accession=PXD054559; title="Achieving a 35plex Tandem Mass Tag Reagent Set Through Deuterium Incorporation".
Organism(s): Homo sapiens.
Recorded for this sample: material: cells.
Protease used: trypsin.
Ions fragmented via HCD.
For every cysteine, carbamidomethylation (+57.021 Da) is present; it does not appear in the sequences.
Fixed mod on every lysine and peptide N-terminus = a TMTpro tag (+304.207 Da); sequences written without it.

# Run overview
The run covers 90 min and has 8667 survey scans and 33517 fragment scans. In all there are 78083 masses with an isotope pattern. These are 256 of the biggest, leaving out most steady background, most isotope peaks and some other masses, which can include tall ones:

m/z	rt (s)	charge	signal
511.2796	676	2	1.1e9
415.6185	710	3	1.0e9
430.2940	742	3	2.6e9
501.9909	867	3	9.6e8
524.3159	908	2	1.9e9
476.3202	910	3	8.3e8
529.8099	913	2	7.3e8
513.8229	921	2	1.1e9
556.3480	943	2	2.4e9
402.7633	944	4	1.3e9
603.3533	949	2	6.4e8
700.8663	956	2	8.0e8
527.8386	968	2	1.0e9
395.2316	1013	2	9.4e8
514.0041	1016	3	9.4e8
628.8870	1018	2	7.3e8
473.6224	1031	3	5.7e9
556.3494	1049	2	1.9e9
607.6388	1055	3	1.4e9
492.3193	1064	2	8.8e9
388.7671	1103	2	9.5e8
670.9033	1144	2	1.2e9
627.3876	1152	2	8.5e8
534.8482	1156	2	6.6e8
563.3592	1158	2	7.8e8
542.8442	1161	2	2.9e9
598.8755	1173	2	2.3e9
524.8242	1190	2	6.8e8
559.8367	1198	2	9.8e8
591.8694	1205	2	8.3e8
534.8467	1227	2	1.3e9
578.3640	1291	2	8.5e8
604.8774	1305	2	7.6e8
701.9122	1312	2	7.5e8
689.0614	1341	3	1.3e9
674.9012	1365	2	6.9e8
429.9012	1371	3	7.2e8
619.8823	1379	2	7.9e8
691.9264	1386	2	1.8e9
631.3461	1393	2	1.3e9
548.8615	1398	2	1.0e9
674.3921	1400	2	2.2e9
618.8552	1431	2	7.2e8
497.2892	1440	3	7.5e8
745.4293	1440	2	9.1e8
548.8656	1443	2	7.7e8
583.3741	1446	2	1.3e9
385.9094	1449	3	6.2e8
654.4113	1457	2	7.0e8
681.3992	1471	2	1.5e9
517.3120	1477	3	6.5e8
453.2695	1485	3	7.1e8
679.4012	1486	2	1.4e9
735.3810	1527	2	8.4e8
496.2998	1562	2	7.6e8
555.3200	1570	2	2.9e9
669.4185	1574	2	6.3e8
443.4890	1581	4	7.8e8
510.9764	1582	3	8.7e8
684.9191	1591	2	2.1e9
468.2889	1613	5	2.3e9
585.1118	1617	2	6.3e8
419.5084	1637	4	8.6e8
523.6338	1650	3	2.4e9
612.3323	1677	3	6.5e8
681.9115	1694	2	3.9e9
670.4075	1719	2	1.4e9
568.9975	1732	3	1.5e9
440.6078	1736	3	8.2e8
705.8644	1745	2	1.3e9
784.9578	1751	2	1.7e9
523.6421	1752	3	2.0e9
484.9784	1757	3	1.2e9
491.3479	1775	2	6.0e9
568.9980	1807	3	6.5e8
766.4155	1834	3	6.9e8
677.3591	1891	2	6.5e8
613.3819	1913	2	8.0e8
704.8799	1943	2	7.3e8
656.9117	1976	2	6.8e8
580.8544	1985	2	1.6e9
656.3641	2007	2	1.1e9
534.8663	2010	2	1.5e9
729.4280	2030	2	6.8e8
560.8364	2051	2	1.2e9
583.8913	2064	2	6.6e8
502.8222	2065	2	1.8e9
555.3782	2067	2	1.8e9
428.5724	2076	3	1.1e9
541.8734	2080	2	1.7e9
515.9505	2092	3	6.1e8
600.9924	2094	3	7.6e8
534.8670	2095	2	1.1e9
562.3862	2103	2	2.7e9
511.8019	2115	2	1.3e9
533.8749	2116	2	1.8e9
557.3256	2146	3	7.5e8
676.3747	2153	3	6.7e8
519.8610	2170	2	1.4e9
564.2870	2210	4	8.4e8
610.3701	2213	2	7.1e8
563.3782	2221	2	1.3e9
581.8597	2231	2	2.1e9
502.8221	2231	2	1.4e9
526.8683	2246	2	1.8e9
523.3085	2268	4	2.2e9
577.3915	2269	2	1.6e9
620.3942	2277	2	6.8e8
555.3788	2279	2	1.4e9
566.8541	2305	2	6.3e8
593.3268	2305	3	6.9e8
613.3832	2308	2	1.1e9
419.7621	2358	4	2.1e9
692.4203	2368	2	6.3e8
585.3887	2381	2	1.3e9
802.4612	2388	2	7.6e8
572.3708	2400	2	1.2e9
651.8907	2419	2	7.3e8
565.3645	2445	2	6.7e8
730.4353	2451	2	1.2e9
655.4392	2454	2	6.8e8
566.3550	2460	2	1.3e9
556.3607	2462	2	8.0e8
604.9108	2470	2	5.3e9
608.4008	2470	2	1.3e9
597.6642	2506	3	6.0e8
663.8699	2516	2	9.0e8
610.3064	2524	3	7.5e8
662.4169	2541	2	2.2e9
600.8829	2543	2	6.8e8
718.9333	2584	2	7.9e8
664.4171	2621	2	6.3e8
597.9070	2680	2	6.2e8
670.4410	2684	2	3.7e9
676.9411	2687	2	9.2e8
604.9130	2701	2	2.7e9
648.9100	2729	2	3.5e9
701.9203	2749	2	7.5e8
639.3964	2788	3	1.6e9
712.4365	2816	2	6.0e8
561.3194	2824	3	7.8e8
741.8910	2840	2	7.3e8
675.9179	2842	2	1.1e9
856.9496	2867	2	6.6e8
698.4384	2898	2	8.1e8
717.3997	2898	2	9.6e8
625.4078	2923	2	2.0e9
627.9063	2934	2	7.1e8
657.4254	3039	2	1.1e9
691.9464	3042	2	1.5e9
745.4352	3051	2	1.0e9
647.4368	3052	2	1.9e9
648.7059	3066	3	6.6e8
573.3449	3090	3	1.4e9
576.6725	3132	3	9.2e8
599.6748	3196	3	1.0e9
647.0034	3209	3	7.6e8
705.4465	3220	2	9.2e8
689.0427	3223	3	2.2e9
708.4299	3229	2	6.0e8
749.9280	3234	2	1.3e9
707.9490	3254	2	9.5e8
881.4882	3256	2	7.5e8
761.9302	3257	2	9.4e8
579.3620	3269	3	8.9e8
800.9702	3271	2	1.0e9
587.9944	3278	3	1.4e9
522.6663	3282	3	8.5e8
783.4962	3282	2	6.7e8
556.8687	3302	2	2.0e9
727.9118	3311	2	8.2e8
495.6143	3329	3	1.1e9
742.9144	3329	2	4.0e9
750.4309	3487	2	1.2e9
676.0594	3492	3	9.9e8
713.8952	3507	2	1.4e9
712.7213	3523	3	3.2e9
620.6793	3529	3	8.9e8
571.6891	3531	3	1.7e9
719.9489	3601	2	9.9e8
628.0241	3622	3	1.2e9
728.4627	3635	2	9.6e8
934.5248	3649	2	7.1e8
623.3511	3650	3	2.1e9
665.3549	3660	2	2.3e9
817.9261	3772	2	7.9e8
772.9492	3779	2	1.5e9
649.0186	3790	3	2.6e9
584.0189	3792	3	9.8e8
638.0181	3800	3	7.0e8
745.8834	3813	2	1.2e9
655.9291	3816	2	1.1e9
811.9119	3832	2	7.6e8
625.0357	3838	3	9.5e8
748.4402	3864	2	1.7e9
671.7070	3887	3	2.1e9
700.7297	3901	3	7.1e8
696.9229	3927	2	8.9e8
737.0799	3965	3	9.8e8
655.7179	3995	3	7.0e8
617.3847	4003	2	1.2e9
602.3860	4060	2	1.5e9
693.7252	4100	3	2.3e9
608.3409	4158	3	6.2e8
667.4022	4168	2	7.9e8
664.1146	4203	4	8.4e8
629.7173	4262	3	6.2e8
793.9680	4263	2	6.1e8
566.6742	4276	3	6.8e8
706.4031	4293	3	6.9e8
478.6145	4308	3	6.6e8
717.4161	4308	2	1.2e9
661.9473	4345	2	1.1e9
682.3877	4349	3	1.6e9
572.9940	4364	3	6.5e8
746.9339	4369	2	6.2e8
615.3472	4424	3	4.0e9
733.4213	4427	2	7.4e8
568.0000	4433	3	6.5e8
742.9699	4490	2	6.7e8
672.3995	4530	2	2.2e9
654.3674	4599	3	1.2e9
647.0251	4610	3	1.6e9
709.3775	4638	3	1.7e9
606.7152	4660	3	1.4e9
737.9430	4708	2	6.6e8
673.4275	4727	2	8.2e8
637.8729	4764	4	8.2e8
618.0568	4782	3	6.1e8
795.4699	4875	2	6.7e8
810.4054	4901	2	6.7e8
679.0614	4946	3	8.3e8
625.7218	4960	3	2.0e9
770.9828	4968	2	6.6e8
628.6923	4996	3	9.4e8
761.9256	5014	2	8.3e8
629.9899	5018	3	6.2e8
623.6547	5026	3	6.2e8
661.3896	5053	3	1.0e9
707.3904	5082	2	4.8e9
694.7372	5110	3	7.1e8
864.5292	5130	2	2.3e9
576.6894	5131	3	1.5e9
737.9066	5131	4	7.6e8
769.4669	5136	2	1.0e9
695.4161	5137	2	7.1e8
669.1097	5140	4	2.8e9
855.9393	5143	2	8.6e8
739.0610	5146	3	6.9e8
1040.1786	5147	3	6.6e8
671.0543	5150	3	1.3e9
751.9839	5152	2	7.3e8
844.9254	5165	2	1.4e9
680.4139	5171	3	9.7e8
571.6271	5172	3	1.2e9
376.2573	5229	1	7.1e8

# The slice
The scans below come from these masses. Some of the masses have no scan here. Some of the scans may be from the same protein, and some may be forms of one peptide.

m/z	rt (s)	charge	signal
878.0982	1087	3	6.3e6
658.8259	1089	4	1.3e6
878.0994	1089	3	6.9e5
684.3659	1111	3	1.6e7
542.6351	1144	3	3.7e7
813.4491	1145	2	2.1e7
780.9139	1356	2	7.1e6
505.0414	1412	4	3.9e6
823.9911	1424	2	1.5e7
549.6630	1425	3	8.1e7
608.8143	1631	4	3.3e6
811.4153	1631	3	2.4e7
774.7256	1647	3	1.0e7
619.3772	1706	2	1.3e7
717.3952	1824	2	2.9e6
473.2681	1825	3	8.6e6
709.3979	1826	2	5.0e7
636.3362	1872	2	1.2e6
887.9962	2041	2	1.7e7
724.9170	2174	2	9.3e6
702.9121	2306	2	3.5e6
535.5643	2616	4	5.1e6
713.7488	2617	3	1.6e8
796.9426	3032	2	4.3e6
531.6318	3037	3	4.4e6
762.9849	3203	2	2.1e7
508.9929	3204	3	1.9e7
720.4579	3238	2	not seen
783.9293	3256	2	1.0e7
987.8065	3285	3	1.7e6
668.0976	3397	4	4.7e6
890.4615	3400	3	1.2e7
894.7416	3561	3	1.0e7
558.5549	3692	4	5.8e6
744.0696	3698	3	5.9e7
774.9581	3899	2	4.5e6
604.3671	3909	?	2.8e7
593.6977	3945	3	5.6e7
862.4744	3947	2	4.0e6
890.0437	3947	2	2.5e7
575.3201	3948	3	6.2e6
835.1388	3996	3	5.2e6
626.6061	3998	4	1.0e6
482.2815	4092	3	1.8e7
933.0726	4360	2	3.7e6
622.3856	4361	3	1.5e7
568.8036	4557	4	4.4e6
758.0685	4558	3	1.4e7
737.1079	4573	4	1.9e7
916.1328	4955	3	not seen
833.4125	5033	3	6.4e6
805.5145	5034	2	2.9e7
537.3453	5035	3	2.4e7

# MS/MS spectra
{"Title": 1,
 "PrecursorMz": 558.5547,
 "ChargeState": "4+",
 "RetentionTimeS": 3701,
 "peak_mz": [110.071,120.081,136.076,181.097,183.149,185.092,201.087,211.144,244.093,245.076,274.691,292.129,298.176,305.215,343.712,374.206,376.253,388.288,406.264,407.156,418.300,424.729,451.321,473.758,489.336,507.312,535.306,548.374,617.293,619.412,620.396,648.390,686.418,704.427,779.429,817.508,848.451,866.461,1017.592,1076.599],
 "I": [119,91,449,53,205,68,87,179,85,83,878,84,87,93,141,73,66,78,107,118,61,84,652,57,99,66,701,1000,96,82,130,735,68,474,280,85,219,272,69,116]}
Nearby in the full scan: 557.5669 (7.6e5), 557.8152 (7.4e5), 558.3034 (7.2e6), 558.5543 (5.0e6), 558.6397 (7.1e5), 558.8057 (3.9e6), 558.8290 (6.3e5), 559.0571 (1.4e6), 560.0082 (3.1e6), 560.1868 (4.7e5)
Peak identities:
mz,ion
136.076,Imm-Y
183.149,internal-PL-CO
185.092,internal-SP
201.087,internal-EA
211.144,internal-PL
244.093,internal-QD
245.076,internal-DE
274.691,y(2)(2+)
292.129,internal-YQ
298.176,internal-SPL
305.215,intact tag
374.206,internal-PLY
406.264,b(1)
407.156,internal-YQD
424.729,y(12)(4+)
451.321,y(1)
507.312,a(2)
535.306,b(2)
548.374,y(2)
617.293,internal-PLYQD
619.412,y(3)
620.396,a(3)
648.390,b(3)
779.429,b(4)
848.451,y(12)(2+)
866.461,b(5)
1076.599,b(7)
Possible identities: {"TEIMSPLYQDEAPK with an M+1 precursor": "probable, 90%", "TEIMSPLYQ[Deamidated]DEAPK": "unlikely, 5%"}

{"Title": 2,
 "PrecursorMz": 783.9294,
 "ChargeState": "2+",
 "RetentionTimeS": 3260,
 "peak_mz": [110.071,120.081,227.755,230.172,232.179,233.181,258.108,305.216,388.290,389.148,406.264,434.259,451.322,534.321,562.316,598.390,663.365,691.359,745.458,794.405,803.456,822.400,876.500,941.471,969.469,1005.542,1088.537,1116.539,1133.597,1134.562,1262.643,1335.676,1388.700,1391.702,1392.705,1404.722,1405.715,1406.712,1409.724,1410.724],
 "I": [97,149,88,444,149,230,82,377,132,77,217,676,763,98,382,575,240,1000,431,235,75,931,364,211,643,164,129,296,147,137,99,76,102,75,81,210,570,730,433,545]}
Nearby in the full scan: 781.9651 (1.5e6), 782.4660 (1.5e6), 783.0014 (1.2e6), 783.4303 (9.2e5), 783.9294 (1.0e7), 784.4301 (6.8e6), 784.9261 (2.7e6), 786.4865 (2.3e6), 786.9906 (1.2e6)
Peak identities:
mz,ion
120.081,Imm-F
258.108,internal-QE
305.216,intact tag
389.148,internal-QEM
406.264,a(1)
434.259,b(1)
451.322,y(1)
534.321,a(2)
562.316,b(2)
598.390,y(2)
663.365,a(3)
691.359,b(3)
745.458,y(3)
794.405,a(4)
822.400,b(4)
876.500,y(4)
941.471,a(5)
969.469,b(5)
1005.542,y(5)
1088.537,a(6)
1116.539,b(6)
1133.597,y(6)
Possible identities: {"EQEMFFK": "confident, 99%"}

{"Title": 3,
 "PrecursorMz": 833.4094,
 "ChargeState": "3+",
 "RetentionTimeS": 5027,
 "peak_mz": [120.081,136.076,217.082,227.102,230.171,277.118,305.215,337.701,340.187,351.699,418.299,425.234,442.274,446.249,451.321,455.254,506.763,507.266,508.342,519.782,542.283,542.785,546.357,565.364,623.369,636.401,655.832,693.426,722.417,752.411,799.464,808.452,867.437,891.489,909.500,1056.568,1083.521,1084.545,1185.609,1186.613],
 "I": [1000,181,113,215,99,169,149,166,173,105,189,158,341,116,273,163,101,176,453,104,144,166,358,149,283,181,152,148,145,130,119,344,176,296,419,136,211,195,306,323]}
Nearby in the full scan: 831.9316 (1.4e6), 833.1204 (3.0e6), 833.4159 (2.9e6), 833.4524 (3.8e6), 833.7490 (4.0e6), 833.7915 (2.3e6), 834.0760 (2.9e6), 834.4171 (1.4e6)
Peak identities:
mz,ion
120.081,Imm-F
217.082,internal-DT
277.118,internal-FE
305.215,intact tag
418.299,b(1)
451.321,y(1)
508.342,y(2)
546.357,b(2)
623.369,y(3)
693.426,b(3)
752.411,y(4)
808.452,b(4)
867.437,y(5)
891.489,b(5)-H2O
909.500,b(5)
1056.568,b(6)
1083.521,y(7)
1185.609,b(7)
1186.613,b(7)+i
Possible identities: {"LQFDTFEMVSEDEDGK": "probable, 90%"}

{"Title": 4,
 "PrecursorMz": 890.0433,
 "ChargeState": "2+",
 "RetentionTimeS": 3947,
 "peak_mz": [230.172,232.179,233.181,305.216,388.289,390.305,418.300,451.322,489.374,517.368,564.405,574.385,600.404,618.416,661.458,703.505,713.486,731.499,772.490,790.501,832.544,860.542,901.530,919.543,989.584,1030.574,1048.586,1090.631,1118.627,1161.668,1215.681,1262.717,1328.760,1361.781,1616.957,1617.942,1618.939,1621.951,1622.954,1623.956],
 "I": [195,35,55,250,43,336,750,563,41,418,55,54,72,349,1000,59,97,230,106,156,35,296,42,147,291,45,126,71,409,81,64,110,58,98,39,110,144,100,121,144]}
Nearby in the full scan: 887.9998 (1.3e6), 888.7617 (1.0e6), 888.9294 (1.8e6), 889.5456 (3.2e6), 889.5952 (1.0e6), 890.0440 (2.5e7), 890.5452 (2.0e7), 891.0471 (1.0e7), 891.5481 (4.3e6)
Peak identities:
mz,ion
305.216,intact tag
390.305,a(1)
418.300,b(1)
451.322,y(1)
489.374,a(2)
517.368,b(2)
564.405,y(2)
600.404,b(3)-H2O
618.416,b(3)
661.458,y(3)
703.505,a(4)
713.486,b(4)-H2O
731.499,b(4)
772.490,y(4)-H2O
790.501,y(4)
832.544,a(5)
860.542,b(5)
901.530,y(5)-H2O
919.543,y(5)
989.584,b(6)
1030.574,y(6)-H2O
1048.586,y(6)
1090.631,a(7)
1118.627,b(7)
1161.668,y(7)
1215.681,b(8)
1262.717,y(8)
1328.760,b(9)
1361.781,y(9)
Possible identities: {"IVTLEEEPIK": "confident, 99%"}

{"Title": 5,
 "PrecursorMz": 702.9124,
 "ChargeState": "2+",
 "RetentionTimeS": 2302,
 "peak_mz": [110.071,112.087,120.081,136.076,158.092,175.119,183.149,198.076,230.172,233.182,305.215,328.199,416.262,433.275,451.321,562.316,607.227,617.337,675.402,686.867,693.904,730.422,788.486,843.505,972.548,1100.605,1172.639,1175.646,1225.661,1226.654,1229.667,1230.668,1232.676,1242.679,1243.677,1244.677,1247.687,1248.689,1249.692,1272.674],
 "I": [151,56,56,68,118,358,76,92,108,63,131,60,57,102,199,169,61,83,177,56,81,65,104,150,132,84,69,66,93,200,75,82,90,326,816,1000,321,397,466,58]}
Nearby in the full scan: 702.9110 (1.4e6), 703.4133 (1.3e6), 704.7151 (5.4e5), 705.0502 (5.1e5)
Peak identities:
mz,ion
112.087,Imm-R-NH3
158.092,y(1)-NH3
175.119,y(1)
305.215,intact tag
328.199,y(3)-NH3
416.262,y(4)
433.275,b(1)
562.316,b(2)
617.337,y(6)
675.402,b(3)
693.904,p-H2O(2+)
730.422,y(7)
788.486,b(4)
843.505,y(8)
972.548,y(9)
Possible identities: {"QEILSNAGLR": "confident, 99%"}

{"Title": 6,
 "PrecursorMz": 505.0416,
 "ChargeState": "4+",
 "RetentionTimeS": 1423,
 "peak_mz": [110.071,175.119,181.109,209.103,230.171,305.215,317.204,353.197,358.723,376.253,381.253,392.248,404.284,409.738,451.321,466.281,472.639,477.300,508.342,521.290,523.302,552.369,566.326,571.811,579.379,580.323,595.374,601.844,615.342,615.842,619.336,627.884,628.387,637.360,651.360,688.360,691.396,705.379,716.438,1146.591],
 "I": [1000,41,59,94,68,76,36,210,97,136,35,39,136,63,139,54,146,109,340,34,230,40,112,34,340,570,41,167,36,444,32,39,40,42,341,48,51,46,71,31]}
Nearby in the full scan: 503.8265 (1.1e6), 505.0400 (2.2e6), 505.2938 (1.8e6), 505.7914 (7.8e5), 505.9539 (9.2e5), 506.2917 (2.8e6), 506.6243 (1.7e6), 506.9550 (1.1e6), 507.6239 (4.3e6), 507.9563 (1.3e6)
Peak identities:
mz,ion
110.071,Imm-H
181.109,internal-AH-CO
209.103,internal-AH
305.215,intact tag
353.197,b(3)(2+)
358.723,y(4)(2+)
409.738,b(4)(2+)
451.321,y(1)
466.281,b(5)(2+)
508.342,y(2)
523.302,b(6)(2+)
571.811,b(7)-NH3(2+)
579.379,y(3)
580.323,b(7)(2+)
615.842,b(8)(2+)
651.360,b(9)(2+)
688.360,b(3)-NH3
705.379,b(3)
716.438,y(4)
Possible identities: {"REDLLNNAAHAGK": "confident, 99%"}

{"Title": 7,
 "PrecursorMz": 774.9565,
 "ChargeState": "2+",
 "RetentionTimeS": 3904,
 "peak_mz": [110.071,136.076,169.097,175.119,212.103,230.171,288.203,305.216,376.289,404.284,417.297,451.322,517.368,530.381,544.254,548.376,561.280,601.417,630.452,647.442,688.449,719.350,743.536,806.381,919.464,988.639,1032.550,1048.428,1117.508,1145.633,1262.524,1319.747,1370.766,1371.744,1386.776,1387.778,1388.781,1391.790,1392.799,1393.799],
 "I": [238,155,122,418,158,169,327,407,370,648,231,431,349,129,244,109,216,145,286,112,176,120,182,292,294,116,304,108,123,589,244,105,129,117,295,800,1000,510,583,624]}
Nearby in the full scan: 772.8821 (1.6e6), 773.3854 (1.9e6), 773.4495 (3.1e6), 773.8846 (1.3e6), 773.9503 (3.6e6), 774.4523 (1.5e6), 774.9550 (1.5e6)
Peak identities:
mz,ion
175.119,y(1)
305.216,intact tag
376.289,a(1)
404.284,b(1)
517.368,b(2)
544.254,y(5)-NH3
561.280,y(5)
630.452,b(3)
719.350,y(7)
743.536,b(4)
806.381,y(8)
919.464,y(9)
988.639,b(7)
1032.550,y(10)
1145.633,y(11)
Possible identities: {"VILLSGTPAMSR": "confident, 99%"}

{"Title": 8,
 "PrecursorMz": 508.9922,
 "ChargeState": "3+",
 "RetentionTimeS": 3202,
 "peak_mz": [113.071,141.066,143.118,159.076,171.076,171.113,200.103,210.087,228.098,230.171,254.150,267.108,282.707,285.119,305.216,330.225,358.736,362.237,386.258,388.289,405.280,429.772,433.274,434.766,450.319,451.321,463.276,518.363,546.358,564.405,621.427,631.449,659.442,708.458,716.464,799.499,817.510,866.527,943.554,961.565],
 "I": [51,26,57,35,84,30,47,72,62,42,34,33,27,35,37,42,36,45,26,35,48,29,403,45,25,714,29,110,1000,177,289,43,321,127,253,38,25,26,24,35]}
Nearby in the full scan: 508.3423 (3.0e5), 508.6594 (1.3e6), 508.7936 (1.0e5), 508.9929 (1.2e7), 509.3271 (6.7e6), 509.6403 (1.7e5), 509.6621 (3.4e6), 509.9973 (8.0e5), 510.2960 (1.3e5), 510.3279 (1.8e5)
Peak identities:
mz,ion
141.066,internal-GT-H2O
143.118,internal-LG-CO
159.076,internal-GT
171.113,internal-LG
282.707,y(2)(2+)
305.216,intact tag
362.237,b(1)
405.280,a(2)
433.274,b(2)
451.321,y(1)
518.363,a(3)
546.358,b(3)
564.405,y(2)
621.427,y(3)
631.449,a(4)
659.442,b(4)
708.458,y(4)
716.464,b(5)
799.499,b(6)-H2O
817.510,b(6)
866.527,y(6)
943.554,b(8)-H2O
961.565,b(8)
Possible identities: {"GALLGTSGLK": "confident, 99%"}

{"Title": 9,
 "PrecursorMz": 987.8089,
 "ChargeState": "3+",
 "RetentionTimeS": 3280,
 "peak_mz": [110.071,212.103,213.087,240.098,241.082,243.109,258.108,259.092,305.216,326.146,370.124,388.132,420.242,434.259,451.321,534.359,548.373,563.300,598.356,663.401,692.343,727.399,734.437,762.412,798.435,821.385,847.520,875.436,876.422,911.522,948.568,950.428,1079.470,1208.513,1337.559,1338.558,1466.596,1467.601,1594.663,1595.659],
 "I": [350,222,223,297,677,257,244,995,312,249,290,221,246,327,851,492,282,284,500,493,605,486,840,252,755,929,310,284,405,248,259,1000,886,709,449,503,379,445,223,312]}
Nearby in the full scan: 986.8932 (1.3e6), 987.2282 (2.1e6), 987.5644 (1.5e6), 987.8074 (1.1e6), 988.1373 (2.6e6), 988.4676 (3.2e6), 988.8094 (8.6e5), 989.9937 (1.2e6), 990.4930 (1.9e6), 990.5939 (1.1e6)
Peak identities:
mz,ion
240.098,internal-EQ-H2O
241.082,internal-EE-H2O
243.109,internal-NQ
258.108,internal-EQ
259.092,internal-EE
305.216,intact tag
370.124,internal-EEE-H2O
388.132,internal-EEE
434.259,b(1)
451.321,y(1)
534.359,y(2)-CH4SO
563.300,b(2)
598.356,y(2)
663.401,y(3)-CH4SO
692.343,b(3)
727.399,y(3)
734.437,y(4)-CH4SO
798.435,y(4)
821.385,b(4)
847.520,y(5)-CH4SO
911.522,y(5)
948.568,y(6)-CH4SO
950.428,b(5)
1079.470,b(6)
1208.513,b(7)
1337.559,b(8)
1338.558,b(8)+i
1466.596,b(9)
1467.601,b(9)+i
1594.663,b(10)
1595.659,b(10)+i
Possible identities: {"EEEEEEEEEQLNQTLAEM[Oxidation]K": "confident, 99%"}

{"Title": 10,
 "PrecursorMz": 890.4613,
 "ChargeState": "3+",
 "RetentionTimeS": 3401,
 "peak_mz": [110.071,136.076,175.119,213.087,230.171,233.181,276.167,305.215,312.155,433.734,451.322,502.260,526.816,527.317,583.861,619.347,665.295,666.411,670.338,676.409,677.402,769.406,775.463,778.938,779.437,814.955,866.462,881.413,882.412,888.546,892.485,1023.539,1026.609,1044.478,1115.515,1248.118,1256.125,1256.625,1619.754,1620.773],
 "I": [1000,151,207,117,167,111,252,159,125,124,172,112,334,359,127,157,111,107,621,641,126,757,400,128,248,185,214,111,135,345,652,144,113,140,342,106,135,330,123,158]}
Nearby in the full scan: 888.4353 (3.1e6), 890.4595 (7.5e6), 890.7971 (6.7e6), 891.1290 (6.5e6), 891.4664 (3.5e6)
Peak identities:
mz,ion
136.076,Imm-Y
175.119,y(1)
276.167,y(2)
305.215,intact tag
502.260,y(4)
526.816,b(4)(2+)
527.317,b(4)(2+)+i
Possible identities: {"KAEDLFQDAYYQSPETR": "probable, 90%"}

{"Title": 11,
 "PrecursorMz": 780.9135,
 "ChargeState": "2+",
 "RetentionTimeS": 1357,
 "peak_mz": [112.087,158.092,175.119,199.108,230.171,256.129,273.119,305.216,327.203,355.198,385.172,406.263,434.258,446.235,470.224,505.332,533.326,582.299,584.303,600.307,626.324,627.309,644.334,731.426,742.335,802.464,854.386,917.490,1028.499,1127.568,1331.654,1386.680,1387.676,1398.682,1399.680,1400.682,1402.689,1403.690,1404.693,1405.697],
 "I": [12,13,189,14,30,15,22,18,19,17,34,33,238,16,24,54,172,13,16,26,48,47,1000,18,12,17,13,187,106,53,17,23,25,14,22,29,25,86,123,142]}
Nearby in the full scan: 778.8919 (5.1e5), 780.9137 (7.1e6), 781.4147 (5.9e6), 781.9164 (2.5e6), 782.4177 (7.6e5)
Peak identities:
mz,ion
112.087,Imm-R-NH3
158.092,y(1)-NH3
175.119,y(1)
199.108,internal-PT
256.129,internal-PTG
273.119,y(2)-NH3
305.216,intact tag
355.198,internal-PTGV
385.172,internal-PTAD
406.263,a(1)
434.258,b(1)
446.235,y(4)
470.224,internal-PTGVD
505.332,a(2)
533.326,b(2)
626.324,y(6)-H2O
627.309,y(6)-NH3
644.334,y(6)
731.426,b(4)
742.335,y(7)-NH3
802.464,b(5)
917.490,b(6)
1028.499,y(10)
1127.568,y(11)
Possible identities: {"EVPTADPTGVDR": "confident, 99%"}

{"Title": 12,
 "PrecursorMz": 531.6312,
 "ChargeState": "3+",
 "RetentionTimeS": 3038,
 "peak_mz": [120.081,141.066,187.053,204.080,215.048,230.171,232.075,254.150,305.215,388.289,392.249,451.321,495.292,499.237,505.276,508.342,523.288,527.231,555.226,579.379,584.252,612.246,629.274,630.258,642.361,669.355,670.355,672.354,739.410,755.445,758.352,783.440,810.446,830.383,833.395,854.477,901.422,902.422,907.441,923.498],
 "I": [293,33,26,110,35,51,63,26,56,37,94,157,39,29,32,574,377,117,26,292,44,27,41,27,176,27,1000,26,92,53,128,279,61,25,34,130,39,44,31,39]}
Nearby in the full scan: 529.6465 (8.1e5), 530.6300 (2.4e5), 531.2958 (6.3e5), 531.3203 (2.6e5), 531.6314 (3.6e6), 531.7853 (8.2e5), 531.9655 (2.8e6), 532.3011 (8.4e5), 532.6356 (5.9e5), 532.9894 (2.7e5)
Peak identities:
mz,ion
120.081,Imm-F
204.080,internal-AC-CO
232.075,internal-AC
305.215,intact tag
392.249,b(1)
451.321,y(1)
495.292,a(2)
505.276,b(2)-H2O
508.342,y(2)
523.288,b(2)
579.379,y(3)
642.361,a(3)
670.355,b(3)
739.410,y(4)
755.445,a(4)
783.440,b(4)
810.446,y(5)
854.477,b(5)
Possible identities: {"SMFIACAGK": "confident, 99%"}

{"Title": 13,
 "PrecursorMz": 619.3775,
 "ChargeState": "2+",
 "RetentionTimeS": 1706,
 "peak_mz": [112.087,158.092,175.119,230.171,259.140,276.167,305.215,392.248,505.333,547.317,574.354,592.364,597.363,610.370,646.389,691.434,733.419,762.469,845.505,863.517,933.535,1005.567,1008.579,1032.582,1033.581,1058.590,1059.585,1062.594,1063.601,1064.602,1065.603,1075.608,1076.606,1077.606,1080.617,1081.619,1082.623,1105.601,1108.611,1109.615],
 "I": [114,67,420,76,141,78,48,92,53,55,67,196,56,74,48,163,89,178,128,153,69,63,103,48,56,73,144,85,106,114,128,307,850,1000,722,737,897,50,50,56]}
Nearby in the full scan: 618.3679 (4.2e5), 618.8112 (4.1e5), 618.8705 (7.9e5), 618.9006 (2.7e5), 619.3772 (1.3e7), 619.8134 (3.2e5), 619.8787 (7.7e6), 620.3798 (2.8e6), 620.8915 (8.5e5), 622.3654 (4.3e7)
Peak identities:
mz,ion
112.087,Imm-R-NH3
158.092,y(1)-NH3
175.119,y(1)
259.140,y(2)-NH3
276.167,y(2)
305.215,intact tag
392.248,b(1)
505.333,b(2)
547.317,y(5)
574.354,b(3)-H2O
592.364,b(3)
610.370,p-H2O(2+)
646.389,y(6)
691.434,b(4)
733.419,y(7)
762.469,b(5)
845.505,b(6)-H2O
863.517,b(6)
Possible identities: {"SLSVATVTR": "confident, 99%"}

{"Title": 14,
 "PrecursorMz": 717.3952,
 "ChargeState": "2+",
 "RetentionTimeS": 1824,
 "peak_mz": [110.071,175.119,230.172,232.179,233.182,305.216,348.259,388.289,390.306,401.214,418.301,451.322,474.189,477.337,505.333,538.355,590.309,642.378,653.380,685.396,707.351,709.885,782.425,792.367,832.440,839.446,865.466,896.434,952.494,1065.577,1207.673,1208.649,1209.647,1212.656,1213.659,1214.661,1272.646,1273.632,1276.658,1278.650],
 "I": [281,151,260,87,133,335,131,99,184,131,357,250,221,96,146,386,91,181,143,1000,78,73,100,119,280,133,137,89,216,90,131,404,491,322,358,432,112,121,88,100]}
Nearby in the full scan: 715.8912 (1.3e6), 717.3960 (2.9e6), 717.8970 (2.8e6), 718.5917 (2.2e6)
Peak identities:
mz,ion
305.216,intact tag
390.306,a(1)
418.301,b(1)
451.322,y(1)
477.337,a(2)
505.333,b(2)
538.355,y(2)
653.380,y(3)
685.396,p-CH4SO(2+)
782.425,y(4)
832.440,b(5)-CH4SO
865.466,y(5)-CH4SO
896.434,b(5)
952.494,y(6)-CH4SO
Possible identities: {"LSM[Oxidation]EDSK": "confident, 99%"}

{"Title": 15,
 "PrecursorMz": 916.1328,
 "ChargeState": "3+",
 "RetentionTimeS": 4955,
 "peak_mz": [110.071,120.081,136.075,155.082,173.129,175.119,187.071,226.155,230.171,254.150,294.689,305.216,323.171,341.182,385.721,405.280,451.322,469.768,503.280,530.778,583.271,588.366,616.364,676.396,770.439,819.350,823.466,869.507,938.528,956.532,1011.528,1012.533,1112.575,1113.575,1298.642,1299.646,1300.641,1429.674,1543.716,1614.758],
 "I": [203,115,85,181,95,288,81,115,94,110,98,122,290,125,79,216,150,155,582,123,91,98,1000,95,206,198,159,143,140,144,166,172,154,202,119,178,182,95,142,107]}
Peak identities:
mz,ion
120.081,Imm-F
175.119,y(1)
305.216,intact tag
503.280,b(2)-CH4SO
616.364,b(3)-CH4SO
676.396,y(6)
770.439,b(5)-CH4SO
823.466,y(7)
869.507,b(6)-CH4SO
956.532,b(7)-CH4SO
1011.528,y(9)
1012.533,y(9)+i
1112.575,y(10)
1113.575,y(10)+i
1298.642,y(12)
1299.646,y(12)+i
1300.641,y(12)+2i
Possible identities: {"M[Oxidation]DLPGVSIADEGETGMFSLSTIR": "probable, 90%"}

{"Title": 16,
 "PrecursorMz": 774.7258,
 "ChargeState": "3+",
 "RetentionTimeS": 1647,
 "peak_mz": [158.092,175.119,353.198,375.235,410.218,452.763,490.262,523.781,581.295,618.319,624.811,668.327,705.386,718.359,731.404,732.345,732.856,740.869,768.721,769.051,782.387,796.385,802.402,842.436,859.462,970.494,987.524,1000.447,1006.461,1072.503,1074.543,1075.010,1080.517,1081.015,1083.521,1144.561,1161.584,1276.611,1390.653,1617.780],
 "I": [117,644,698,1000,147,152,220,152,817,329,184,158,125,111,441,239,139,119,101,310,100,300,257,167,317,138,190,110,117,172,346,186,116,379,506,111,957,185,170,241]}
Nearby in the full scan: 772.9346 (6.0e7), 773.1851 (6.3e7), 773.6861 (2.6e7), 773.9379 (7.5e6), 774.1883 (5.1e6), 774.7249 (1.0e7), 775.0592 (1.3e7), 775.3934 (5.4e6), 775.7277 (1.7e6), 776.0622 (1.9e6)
Peak identities:
mz,ion
158.092,y(1)-NH3
175.119,y(1)
353.198,b(3)(2+)
375.235,y(3)
410.218,b(4)(2+)
490.262,y(4)
523.781,b(6)(2+)
581.295,b(7)(2+)
618.319,y(5)
624.811,b(8)(2+)
668.327,b(9)(2+)
705.386,b(3)
731.404,y(6)
768.721,p-H2O(3+)
769.051,p-NH3(3+)
796.385,b(11)(2+)
802.402,b(4)-NH3
842.436,y(7)-NH3
859.462,y(7)
970.494,y(8)-NH3
987.524,y(8)
1144.561,b(7)-NH3
1161.584,b(7)
1276.611,y(11)
1390.653,y(12)
1617.780,y(14)
Possible identities: {"REDNLNDSSQQLQDSLR": "confident, 99%"}

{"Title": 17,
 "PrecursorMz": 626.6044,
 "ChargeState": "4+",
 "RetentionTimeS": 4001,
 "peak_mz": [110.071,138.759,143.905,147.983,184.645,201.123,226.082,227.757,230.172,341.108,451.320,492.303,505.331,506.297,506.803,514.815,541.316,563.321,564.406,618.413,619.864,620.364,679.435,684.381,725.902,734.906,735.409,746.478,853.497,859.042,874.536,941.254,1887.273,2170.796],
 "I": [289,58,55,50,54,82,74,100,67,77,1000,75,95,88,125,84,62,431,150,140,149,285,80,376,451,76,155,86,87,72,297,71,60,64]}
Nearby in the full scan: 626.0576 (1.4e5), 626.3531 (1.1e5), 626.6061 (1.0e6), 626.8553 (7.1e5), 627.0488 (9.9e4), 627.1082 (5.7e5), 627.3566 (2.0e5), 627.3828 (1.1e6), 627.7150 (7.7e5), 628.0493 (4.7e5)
Peak identities:
mz,ion
110.071,Imm-H
451.320,y(1)
505.331,b(2)
506.297,b(6)(2+)
563.321,b(7)(2+)
564.406,y(2)
618.413,b(3)
619.864,b(8)(2+)
679.435,y(3)
684.381,b(9)(2+)
725.902,b(10)-H2O(2+)
734.906,b(10)(2+)
746.478,b(4)
874.536,b(5)
Possible identities: {"SIIQQHNLETLENDIK": "confident, 99%"}

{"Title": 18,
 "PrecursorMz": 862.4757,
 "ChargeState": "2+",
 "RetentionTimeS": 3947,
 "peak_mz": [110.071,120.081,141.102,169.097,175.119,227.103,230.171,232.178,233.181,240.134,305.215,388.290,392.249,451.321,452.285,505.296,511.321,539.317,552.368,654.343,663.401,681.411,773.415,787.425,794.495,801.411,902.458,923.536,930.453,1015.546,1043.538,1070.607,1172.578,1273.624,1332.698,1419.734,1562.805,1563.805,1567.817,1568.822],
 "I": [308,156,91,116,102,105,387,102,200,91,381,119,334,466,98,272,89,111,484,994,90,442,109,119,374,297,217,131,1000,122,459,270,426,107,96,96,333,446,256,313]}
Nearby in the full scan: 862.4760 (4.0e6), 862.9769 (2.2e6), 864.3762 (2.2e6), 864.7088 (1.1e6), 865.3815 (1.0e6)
Peak identities:
mz,ion
120.081,Imm-F
305.215,intact tag
392.249,b(1)
451.321,y(1)
511.321,a(2)
539.317,b(2)
552.368,y(2)
654.343,b(3)
663.401,y(3)-H2O
681.411,y(3)
773.415,a(4)
794.495,y(4)
801.411,b(4)
902.458,a(5)
923.536,y(5)
930.453,b(5)
1015.546,a(6)
1043.538,b(6)
1070.607,y(6)
1172.578,b(7)
1273.624,b(8)
1332.698,y(8)
Possible identities: {"SFDFEIETK": "confident, 99%"}

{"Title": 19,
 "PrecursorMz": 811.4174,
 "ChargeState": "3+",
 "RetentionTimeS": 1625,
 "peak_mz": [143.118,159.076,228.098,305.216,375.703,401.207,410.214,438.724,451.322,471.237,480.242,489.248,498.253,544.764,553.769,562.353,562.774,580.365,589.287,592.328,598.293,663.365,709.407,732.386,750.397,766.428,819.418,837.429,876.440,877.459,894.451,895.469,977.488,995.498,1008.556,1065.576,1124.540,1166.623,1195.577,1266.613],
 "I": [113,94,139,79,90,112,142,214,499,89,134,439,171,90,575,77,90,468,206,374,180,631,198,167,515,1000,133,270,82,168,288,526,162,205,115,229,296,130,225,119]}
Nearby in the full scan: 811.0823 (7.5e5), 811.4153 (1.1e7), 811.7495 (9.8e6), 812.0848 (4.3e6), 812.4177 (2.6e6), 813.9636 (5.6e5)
Peak identities:
mz,ion
159.076,internal-AS
305.216,intact tag
401.207,internal-TGLE
451.322,y(1)
562.353,y(2)-H2O
580.365,y(2)
592.328,b(3)
663.365,b(4)
709.407,y(3)
732.386,b(5)-H2O
750.397,b(5)
766.428,y(4)
819.418,b(6)-H2O
837.429,b(6)
876.440,b(7)-H2O
877.459,y(5)-H2O
894.451,b(7)
895.469,y(5)
977.488,b(8)-H2O
995.498,b(8)
1008.556,y(6)
1065.576,y(7)
1124.540,b(9)
1166.623,y(8)
1195.577,b(10)
1266.613,b(11)
Possible identities: {"GTEASSGTEAATGLEGEEK": "confident, 99%"}

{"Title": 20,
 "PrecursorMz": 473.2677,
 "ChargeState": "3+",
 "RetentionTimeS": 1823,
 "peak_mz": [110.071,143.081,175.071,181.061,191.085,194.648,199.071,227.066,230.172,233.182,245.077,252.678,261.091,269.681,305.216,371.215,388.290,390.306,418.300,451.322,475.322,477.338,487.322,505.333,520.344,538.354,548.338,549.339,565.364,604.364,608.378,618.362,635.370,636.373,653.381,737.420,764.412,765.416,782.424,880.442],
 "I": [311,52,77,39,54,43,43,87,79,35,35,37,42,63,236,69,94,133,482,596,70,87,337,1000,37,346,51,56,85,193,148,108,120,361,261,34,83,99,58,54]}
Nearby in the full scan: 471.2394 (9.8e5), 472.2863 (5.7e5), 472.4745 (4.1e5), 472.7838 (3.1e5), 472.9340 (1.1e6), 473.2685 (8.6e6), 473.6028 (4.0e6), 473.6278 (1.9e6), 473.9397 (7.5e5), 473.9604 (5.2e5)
Relative to scan 14, this peptide measures about 15.99 Da lighter. Recurring here: scan 14's b(1), b(2), y(1), y(2), y(3) and y(4). Moved by the same mass: that scan's b(5) to 880.442.
Peak identities:
mz,ion
227.066,internal-ED-H2O
245.077,internal-ED
261.091,internal-ME
269.681,y(2)(2+)
305.216,intact tag
390.306,a(1)
418.300,b(1)
451.322,y(1)
477.338,a(2)
487.322,b(2)-H2O
505.333,b(2)
520.344,y(2)-H2O
538.354,y(2)
608.378,a(3)
618.362,b(3)-H2O
635.370,y(3)-H2O
636.373,b(3)
653.381,y(3)
737.420,a(4)
764.412,y(4)-H2O
765.416,b(4)
782.424,y(4)
880.442,b(5)
Possible identities: {"LSMEDSK": "confident, 99%"}

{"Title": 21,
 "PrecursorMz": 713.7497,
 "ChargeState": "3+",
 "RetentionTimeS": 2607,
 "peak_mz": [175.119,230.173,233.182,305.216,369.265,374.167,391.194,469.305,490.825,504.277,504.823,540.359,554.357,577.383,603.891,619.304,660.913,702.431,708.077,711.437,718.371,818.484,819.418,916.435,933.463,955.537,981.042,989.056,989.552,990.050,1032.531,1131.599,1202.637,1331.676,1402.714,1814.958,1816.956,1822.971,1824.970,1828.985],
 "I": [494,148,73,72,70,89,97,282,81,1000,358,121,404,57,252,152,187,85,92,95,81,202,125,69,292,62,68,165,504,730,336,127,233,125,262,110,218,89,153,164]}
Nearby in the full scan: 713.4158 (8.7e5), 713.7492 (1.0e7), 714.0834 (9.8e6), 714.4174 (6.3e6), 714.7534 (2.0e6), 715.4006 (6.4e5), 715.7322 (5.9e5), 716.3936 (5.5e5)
Peak identities:
mz,ion
175.119,y(1)
305.216,intact tag
369.265,b(1)(2+)
374.167,y(3)-NH3
391.194,y(3)
469.305,b(3)(2+)
504.277,y(4)
504.823,b(4)(2+)
554.357,b(5)(2+)
603.891,b(6)(2+)
619.304,y(5)
660.913,b(7)(2+)
702.431,b(8)-H2O(2+)
708.077,p-NH3(3+)
711.437,b(8)(2+)
718.371,y(6)
818.484,b(10)(2+)
819.418,y(7)
916.435,y(8)-NH3
933.463,y(8)
1032.531,y(9)
1131.599,y(10)
1202.637,y(11)
1331.676,y(12)
1402.714,y(13)
Possible identities: {"KAEAVVNTVDISER": "confident, 99%"}

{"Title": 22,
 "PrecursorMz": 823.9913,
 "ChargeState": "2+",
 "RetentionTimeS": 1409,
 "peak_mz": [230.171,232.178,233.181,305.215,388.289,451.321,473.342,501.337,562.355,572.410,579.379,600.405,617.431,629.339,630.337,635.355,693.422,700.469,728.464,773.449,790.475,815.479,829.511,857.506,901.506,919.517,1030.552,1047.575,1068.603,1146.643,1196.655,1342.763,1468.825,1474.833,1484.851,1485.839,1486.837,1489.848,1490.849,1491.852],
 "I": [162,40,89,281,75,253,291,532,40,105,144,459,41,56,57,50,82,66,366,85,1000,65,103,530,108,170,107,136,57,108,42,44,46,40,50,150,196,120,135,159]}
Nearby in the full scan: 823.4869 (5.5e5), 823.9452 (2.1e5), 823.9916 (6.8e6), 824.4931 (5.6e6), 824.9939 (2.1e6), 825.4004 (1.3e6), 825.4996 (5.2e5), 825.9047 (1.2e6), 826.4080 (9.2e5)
Peak identities:
mz,ion
305.215,intact tag
451.321,y(1)
473.342,a(2)
501.337,b(2)
562.355,y(2)-NH3
572.410,a(3)
579.379,y(2)
600.405,b(3)
693.422,y(3)
700.469,a(4)
728.464,b(4)
773.449,y(4)-NH3
790.475,y(4)
815.479,p-NH3(2+)
829.511,a(5)
857.506,b(5)
901.506,y(5)-H2O
919.517,y(5)
1030.552,y(6)-NH3
1047.575,y(6)
1068.603,b(7)
1146.643,y(7)
1196.655,b(8)
Possible identities: {"PVVQEPNQK": "confident, 99%"}

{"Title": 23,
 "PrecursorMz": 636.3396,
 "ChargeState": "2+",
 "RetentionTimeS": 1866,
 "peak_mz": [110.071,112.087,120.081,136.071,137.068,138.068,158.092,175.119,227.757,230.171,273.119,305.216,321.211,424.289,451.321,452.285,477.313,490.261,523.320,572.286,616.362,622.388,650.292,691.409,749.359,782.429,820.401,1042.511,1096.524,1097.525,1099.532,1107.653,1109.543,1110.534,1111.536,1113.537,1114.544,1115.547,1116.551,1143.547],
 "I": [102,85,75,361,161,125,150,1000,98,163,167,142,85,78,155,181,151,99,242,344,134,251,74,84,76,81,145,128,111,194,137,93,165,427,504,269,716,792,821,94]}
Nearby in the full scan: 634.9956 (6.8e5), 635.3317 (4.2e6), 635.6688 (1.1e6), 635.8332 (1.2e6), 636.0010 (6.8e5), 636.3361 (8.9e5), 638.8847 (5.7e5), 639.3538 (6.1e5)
Peak identities:
mz,ion
112.087,Imm-R-NH3
120.081,Imm-F
158.092,y(1)-NH3
175.119,y(1)
273.119,y(2)-NH3
305.216,intact tag
424.289,a(1)
452.285,b(1)
490.261,y(4)
523.320,b(2)
622.388,b(3)
650.292,y(5)
749.359,y(6)
820.401,y(7)
Possible identities: {"FAVCTVDR": "confident, 99%"}

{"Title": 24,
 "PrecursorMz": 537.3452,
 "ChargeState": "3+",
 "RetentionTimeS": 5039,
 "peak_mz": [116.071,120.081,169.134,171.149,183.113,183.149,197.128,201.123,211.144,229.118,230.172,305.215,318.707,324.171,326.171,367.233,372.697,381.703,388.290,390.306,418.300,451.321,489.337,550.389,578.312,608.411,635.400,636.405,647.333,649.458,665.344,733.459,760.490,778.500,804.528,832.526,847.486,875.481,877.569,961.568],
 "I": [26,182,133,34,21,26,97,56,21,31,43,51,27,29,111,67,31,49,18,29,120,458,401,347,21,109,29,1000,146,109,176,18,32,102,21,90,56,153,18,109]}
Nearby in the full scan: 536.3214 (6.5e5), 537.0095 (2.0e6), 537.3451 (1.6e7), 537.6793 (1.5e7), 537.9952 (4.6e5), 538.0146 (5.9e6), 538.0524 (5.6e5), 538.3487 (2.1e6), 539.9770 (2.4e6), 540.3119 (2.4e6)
Peak identities:
mz,ion
120.081,Imm-F
169.134,internal-PV-CO
197.128,internal-PV
201.123,internal-VE-CO
229.118,internal-VE
305.215,intact tag
326.171,internal-PVE
390.306,a(1)
418.300,b(1)
451.321,y(1)
489.337,b(2)
550.389,y(2)
608.411,a(3)
636.405,b(3)
649.458,y(3)
733.459,b(4)
760.490,y(4)-H2O
778.500,y(4)
804.528,a(5)
832.526,b(5)
877.569,y(5)
961.568,b(6)
Possible identities: {"LAFPVEVVK": "confident, 99%"}

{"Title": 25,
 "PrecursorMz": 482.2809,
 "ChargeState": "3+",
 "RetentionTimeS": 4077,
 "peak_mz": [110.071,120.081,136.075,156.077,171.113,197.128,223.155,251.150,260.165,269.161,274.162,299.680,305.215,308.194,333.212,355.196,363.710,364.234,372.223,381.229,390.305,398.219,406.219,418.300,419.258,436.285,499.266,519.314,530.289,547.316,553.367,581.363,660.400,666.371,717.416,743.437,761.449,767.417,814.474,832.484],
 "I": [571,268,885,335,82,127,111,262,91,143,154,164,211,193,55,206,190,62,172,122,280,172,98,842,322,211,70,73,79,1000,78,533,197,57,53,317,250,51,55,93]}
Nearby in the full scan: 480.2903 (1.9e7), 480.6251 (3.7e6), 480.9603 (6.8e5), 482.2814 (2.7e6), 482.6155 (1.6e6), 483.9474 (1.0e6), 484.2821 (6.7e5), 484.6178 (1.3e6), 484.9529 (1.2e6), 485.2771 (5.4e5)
Peak identities:
mz,ion
110.071,Imm-H
120.081,Imm-F
136.075,Imm-Y
156.077,y(1)
251.150,y(2)-H2O
269.161,y(2)
305.215,intact tag
364.234,internal-LHL
390.305,a(1)
398.219,internal-FLH
406.219,y(3)
418.300,b(1)
499.266,internal-TFLH
553.367,a(2)
581.363,b(2)
660.400,b(3)-H2O
666.371,y(5)
761.449,b(4)-H2O
767.417,y(6)
Possible identities: {"IYPTFLHLH": "confident, 99%"}

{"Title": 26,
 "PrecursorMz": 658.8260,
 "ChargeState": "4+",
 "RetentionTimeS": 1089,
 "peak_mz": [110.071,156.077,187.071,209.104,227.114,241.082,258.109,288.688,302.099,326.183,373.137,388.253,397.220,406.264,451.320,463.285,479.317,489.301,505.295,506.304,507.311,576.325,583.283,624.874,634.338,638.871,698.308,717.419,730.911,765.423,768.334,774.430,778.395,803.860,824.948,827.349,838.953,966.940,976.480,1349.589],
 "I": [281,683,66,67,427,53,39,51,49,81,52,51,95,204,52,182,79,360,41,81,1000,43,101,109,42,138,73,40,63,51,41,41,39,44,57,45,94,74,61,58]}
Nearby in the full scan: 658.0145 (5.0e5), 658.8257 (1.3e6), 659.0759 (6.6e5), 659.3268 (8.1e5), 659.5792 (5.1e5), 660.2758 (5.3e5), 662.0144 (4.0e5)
Peak identities:
mz,ion
110.071,Imm-H
156.077,y(1)
187.071,internal-GE
209.104,y(2)-H2O
227.114,y(2)
258.109,internal-GEA
302.099,internal-EDG
326.183,y(3)
373.137,internal-DGEA
397.220,y(4)
406.264,b(1)
479.317,a(2)
489.301,b(2)-H2O
506.304,b(7)(2+)
507.311,b(2)
576.325,internal-PGRPPA
583.283,y(6)
638.871,b(10)(2+)
698.308,y(7)
730.911,b(12)(2+)
765.423,b(13)-H2O(2+)
774.430,b(13)(2+)
827.349,y(8)
838.953,b(14)(2+)
Possible identities: {"TTPPPGRPPAPSSEEEDGEAVAH": "confident, 99%"}

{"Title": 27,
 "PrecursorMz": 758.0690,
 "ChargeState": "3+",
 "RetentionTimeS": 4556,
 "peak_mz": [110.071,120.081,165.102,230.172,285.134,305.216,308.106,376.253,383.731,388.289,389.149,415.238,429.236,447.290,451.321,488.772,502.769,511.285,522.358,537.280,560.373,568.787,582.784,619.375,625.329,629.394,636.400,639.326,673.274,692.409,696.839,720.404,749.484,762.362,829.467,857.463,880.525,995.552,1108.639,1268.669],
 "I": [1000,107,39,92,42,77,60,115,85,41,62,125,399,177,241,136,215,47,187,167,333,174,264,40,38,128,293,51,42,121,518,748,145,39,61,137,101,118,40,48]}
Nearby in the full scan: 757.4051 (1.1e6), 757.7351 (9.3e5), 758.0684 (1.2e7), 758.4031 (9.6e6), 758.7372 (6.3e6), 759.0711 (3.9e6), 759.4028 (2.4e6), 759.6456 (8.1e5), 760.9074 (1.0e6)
Peak identities:
mz,ion
110.071,Imm-H
120.081,Imm-F
285.134,internal-HF
305.216,intact tag
308.106,internal-FC
376.253,b(1)
389.149,internal-CID
429.236,b(5)(2+)
447.290,b(2)
451.321,y(1)
502.769,b(6)(2+)
522.358,y(2)
560.373,b(3)
582.784,b(7)(2+)
619.375,y(3)-NH3
636.400,y(3)
639.326,b(8)(2+)
692.409,a(4)
696.839,b(9)(2+)
720.404,b(4)
749.484,y(4)
762.362,b(10)(2+)
829.467,a(5)
857.463,b(5)
880.525,y(5)
995.552,y(6)
1108.639,y(7)
1268.669,y(8)
Possible identities: {"AALCHFCIDMLNAK": "confident, 99%"}

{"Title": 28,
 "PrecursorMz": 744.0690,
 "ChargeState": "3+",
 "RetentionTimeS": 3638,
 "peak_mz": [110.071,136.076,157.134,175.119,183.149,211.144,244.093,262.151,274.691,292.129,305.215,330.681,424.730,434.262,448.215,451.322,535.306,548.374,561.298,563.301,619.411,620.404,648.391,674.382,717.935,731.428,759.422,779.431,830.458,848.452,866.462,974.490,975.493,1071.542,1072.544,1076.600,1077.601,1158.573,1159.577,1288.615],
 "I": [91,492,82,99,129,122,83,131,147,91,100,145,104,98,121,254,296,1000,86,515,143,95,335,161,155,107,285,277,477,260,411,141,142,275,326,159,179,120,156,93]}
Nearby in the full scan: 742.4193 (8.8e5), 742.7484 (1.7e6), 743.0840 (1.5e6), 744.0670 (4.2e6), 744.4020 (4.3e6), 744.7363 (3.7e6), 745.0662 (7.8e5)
Peak identities:
mz,ion
136.076,Imm-Y
183.149,internal-PL-CO
211.144,internal-PL
244.093,internal-QD
274.691,y(2)(2+)
292.129,internal-YQ
305.215,intact tag
451.322,y(1)
535.306,b(2)
548.374,y(2)
619.411,y(3)
648.391,b(3)
731.428,y(4)-NH3
779.431,b(4)
848.452,y(12)(2+)
866.462,b(5)
1076.600,b(7)
1077.601,b(7)+i
Possible identities: {"TEIMSPLYQDEAPK": "confident, 99%"}

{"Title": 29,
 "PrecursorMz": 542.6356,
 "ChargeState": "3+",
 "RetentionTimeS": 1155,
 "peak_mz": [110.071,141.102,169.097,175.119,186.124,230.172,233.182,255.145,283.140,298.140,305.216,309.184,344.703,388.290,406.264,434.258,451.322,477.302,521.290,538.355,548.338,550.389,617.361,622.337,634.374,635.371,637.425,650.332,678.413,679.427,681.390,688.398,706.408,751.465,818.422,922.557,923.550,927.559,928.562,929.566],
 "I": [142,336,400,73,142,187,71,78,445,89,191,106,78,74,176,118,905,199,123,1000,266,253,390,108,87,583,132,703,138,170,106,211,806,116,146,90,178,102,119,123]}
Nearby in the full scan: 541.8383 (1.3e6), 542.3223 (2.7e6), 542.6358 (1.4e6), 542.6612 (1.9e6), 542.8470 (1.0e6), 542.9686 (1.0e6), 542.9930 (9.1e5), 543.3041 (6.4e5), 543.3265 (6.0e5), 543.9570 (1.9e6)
Peak identities:
mz,ion
298.140,internal-EPA
305.216,intact tag
406.264,a(1)
434.258,b(1)
451.322,y(1)
521.290,b(2)
550.389,y(2)
622.337,a(3)
650.332,b(3)
679.427,y(3)
818.422,b(5)
Possible identities: {"ESEPAEEVK": "confident, 99%"}

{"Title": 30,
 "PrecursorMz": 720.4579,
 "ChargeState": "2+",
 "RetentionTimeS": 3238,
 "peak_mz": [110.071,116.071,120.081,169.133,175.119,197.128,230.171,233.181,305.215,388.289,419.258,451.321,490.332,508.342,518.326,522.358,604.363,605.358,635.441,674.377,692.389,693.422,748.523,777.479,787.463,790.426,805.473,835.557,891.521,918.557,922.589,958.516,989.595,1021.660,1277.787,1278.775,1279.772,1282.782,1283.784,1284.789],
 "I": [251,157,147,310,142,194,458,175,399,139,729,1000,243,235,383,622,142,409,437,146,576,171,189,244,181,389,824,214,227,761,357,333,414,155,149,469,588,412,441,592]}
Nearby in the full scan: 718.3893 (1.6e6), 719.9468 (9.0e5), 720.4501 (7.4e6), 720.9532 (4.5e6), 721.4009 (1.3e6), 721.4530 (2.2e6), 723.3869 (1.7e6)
Peak identities:
mz,ion
305.215,intact tag
419.258,b(1)
451.321,y(1)
490.332,a(2)
518.326,b(2)
522.358,y(2)
605.358,b(3)
635.441,y(3)
674.377,b(4)-H2O
692.389,b(4)
748.523,y(4)
777.479,a(5)
787.463,b(5)-H2O
805.473,b(5)
835.557,y(5)
918.557,b(6)
922.589,y(6)
989.595,b(7)
1021.660,y(7)
Possible identities: {"NVSSLLAK": "confident, 99%"}

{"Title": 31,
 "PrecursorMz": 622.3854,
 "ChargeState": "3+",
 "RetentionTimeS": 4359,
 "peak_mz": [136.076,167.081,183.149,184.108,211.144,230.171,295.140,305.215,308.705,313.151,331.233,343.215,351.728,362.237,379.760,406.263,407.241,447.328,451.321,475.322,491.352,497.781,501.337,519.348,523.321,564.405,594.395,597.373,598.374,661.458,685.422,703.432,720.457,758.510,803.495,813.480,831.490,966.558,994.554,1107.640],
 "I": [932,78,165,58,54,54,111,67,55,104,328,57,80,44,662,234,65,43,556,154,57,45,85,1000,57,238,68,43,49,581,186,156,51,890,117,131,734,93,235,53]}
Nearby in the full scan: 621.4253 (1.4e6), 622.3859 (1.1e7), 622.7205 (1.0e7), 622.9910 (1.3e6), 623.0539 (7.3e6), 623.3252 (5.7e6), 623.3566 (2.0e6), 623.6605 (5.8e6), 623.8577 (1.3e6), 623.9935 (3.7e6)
Peak identities:
mz,ion
136.076,Imm-Y
183.149,internal-LP-CO
211.144,internal-LP
295.140,internal-PSQ-H2O
305.215,intact tag
313.151,internal-PSQ
331.233,y(3)(2+)
379.760,y(4)(2+)
406.263,b(1)
451.321,y(1)
491.352,a(2)
501.337,b(2)-H2O
519.348,b(2)
564.405,y(2)
661.458,y(3)
685.422,b(4)-H2O
703.432,b(4)
758.510,y(4)
803.495,a(5)
813.480,b(5)-H2O
831.490,b(5)
966.558,a(6)
994.554,b(6)
1107.640,b(7)
Possible identities: {"TLPSQYLPPIK": "confident, 99%"}

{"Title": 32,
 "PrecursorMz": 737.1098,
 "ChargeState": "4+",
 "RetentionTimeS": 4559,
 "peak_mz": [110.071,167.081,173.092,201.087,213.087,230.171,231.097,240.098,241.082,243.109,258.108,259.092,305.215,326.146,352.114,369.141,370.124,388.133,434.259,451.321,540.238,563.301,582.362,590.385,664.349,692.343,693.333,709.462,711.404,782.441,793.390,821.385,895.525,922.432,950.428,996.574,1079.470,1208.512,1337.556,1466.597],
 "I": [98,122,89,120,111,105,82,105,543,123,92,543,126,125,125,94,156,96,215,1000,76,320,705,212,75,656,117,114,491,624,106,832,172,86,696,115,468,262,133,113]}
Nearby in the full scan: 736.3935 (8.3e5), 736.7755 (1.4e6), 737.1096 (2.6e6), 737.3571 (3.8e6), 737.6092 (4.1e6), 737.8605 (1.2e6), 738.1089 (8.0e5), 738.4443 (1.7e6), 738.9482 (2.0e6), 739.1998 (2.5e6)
Against scan 9, this peptide measures about 15.99 Da lighter. Recurring here: that scan's b(3), b(4), b(5), b(6), b(7), b(8), b(9) and y(1). Shifted by that mass: that scan's y(2) to 582.362, y(3) to 711.404, y(4) to 782.441, y(5) to 895.525.
Peak identities:
mz,ion
173.092,internal-AE-CO
201.087,internal-AE
231.097,internal-EE-CO
240.098,internal-EQ-H2O
241.082,internal-EE-H2O
243.109,internal-NQ
258.108,internal-EQ
259.092,internal-EE
305.215,intact tag
370.124,internal-EEE-H2O
388.133,internal-EEE
434.259,b(1)
451.321,y(1)
563.301,b(2)
582.362,y(2)
664.349,a(3)
692.343,b(3)
711.404,y(3)
782.441,y(4)
793.390,a(4)
821.385,b(4)
895.525,y(5)
922.432,a(5)
950.428,b(5)
996.574,y(6)
1079.470,b(6)
1208.512,b(7)
1337.556,b(8)
1466.597,b(9)
Possible identities: {"EEEEEEEEEQLNQTLAEMK": "confident, 99%"}

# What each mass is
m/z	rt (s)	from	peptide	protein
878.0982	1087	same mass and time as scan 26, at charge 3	TTPPPGRPPAPSSEEEDGEAVAH	LRATD2
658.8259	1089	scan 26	TTPPPGRPPAPSSEEEDGEAVAH	LRATD2
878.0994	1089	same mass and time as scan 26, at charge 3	TTPPPGRPPAPSSEEEDGEAVAH	LRATD2
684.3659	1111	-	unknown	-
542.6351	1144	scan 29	ESEPAEEVK	POLA1
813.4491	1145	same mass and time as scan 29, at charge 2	ESEPAEEVK	POLA1
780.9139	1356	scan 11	EVPTADPTGVDR	LRATD2
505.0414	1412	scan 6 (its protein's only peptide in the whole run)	REDLLNNAAHAGK	ABAT (rests on one peptide)
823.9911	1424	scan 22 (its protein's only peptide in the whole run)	PVVQEPNQK	MRPL19 (rests on one peptide)
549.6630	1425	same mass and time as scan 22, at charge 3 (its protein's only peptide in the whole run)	PVVQEPNQK	MRPL19 (rests on one peptide)
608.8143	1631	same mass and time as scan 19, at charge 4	GTEASSGTEAATGLEGEEK	FTSJ3
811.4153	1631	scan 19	GTEASSGTEAATGLEGEEK	FTSJ3
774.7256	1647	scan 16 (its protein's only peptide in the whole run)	REDNLNDSSQQLQDSLR	ERC1 (rests on one peptide)
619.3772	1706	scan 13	SLSVATVTR	PIK3C2A
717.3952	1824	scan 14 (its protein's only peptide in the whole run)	LSM[Oxidation]EDSK	RPRD1B (rests on one peptide)
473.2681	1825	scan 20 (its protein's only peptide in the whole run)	LSMEDSK	RPRD1B (rests on one peptide)
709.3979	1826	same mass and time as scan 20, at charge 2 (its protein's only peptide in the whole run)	LSMEDSK	RPRD1B (rests on one peptide)
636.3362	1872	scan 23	FAVCTVDR	IFT172
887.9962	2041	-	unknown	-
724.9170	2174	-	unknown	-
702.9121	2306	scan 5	QEILSNAGLR	ASMTL
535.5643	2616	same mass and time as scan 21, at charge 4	KAEAVVNTVDISER	FTSJ3
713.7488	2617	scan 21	KAEAVVNTVDISER	FTSJ3
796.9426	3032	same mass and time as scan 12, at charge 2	SMFIACAGK	POLA1
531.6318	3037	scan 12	SMFIACAGK	POLA1
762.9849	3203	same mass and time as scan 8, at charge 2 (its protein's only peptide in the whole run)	GALLGTSGLK	DAPK3 (rests on one peptide)
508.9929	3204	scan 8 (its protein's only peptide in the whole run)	GALLGTSGLK	DAPK3 (rests on one peptide)
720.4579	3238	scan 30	NVSSLLAK	PIK3C2A
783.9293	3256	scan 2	EQEMFFK	STK10
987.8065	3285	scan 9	EEEEEEEEEQLNQTLAEM[Oxidation]K	FTSJ3
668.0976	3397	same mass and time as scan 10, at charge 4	KAEDLFQDAYYQSPETR	ASMTL
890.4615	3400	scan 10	KAEDLFQDAYYQSPETR	ASMTL
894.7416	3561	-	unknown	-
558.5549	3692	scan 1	TEIMSPLYQDEAPK with an M+1 precursor	FTSJ3
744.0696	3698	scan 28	TEIMSPLYQDEAPK	FTSJ3
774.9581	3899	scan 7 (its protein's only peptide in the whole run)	VILLSGTPAMSR	SMARCAL1 (rests on one peptide)
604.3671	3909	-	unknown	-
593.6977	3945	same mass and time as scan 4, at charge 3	IVTLEEEPIK	BIRC6
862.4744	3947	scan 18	SFDFEIETK	SSRP1
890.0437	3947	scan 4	IVTLEEEPIK	BIRC6
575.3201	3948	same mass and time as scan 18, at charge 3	SFDFEIETK	SSRP1
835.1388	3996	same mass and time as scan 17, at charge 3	SIIQQHNLETLENDIK	PIK3C2A
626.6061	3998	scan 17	SIIQQHNLETLENDIK	PIK3C2A
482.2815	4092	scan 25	IYPTFLHLH	SSRP1
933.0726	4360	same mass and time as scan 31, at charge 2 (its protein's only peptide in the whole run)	TLPSQYLPPIK	MED13 (rests on one peptide)
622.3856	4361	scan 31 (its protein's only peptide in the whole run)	TLPSQYLPPIK	MED13 (rests on one peptide)
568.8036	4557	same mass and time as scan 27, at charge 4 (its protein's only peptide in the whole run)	AALCHFCIDMLNAK	NAPA (rests on one peptide)
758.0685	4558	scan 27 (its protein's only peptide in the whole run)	AALCHFCIDMLNAK	NAPA (rests on one peptide)
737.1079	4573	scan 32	EEEEEEEEEQLNQTLAEMK	FTSJ3
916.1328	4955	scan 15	M[Oxidation]DLPGVSIADEGETGMFSLSTIR	FTSJ3
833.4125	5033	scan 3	LQFDTFEMVSEDEDGK	BIRC6
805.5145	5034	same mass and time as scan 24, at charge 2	LAFPVEVVK	IFT172
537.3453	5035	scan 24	LAFPVEVVK	IFT172

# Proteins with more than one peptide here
- Scans 1, 9, 15, 19, 21, 28 and 32: 5 peptides of pre-rRNA 2'-O-ribose RNA methyltransferase FTSJ3 (FTSJ3, Q8IY81). These scans cover residues 358-376, 405-427, 580-612 and 763-776 of its 847 residues.
- Scans 3 and 4: 2 peptides of Dual E2 ubiquitin-conjugating enzyme/E3 ubiquitin-protein ligase BIRC6 (BIRC6, Q9NR09). These scans cover residues 836-845 and 4535-4550 of its 4857 residues.
- Scans 5 and 10: 2 peptides of Probable bifunctional dTTP/UTP pyrophosphatase/methyltransferase protein (ASMTL, O95671). These scans cover residues 25-34 and 409-425 of its 621 residues.
- Scans 11 and 26: 2 peptides of Protein LRATD2 (LRATD2, Q96KN1). These scans cover residues 15-26 and 288-310 of its 310 residues.
- Scans 12 and 29: 2 peptides of DNA polymerase alpha catalytic subunit (POLA1, P09884). These scans cover residues 136-144 and 276-284 of its 1462 residues.
- Scans 13, 17 and 30: 3 peptides of Phosphatidylinositol 4-phosphate 3-kinase C2 domain-containing subunit alpha (PIK3C2A, O00443). These scans cover residues 294-301, 327-335 and 857-872 of its 1686 residues.
- Scans 18 and 25: 2 peptides of FACT complex subunit SSRP1 (SSRP1, Q08945). These scans cover residues 218-226 and 388-396 of its 709 residues.
- Scans 23 and 24: 2 peptides of Intraflagellar transport protein 172 homolog (IFT172, Q9UG01). These scans cover residues 31-38 and 847-855 of its 1749 residues.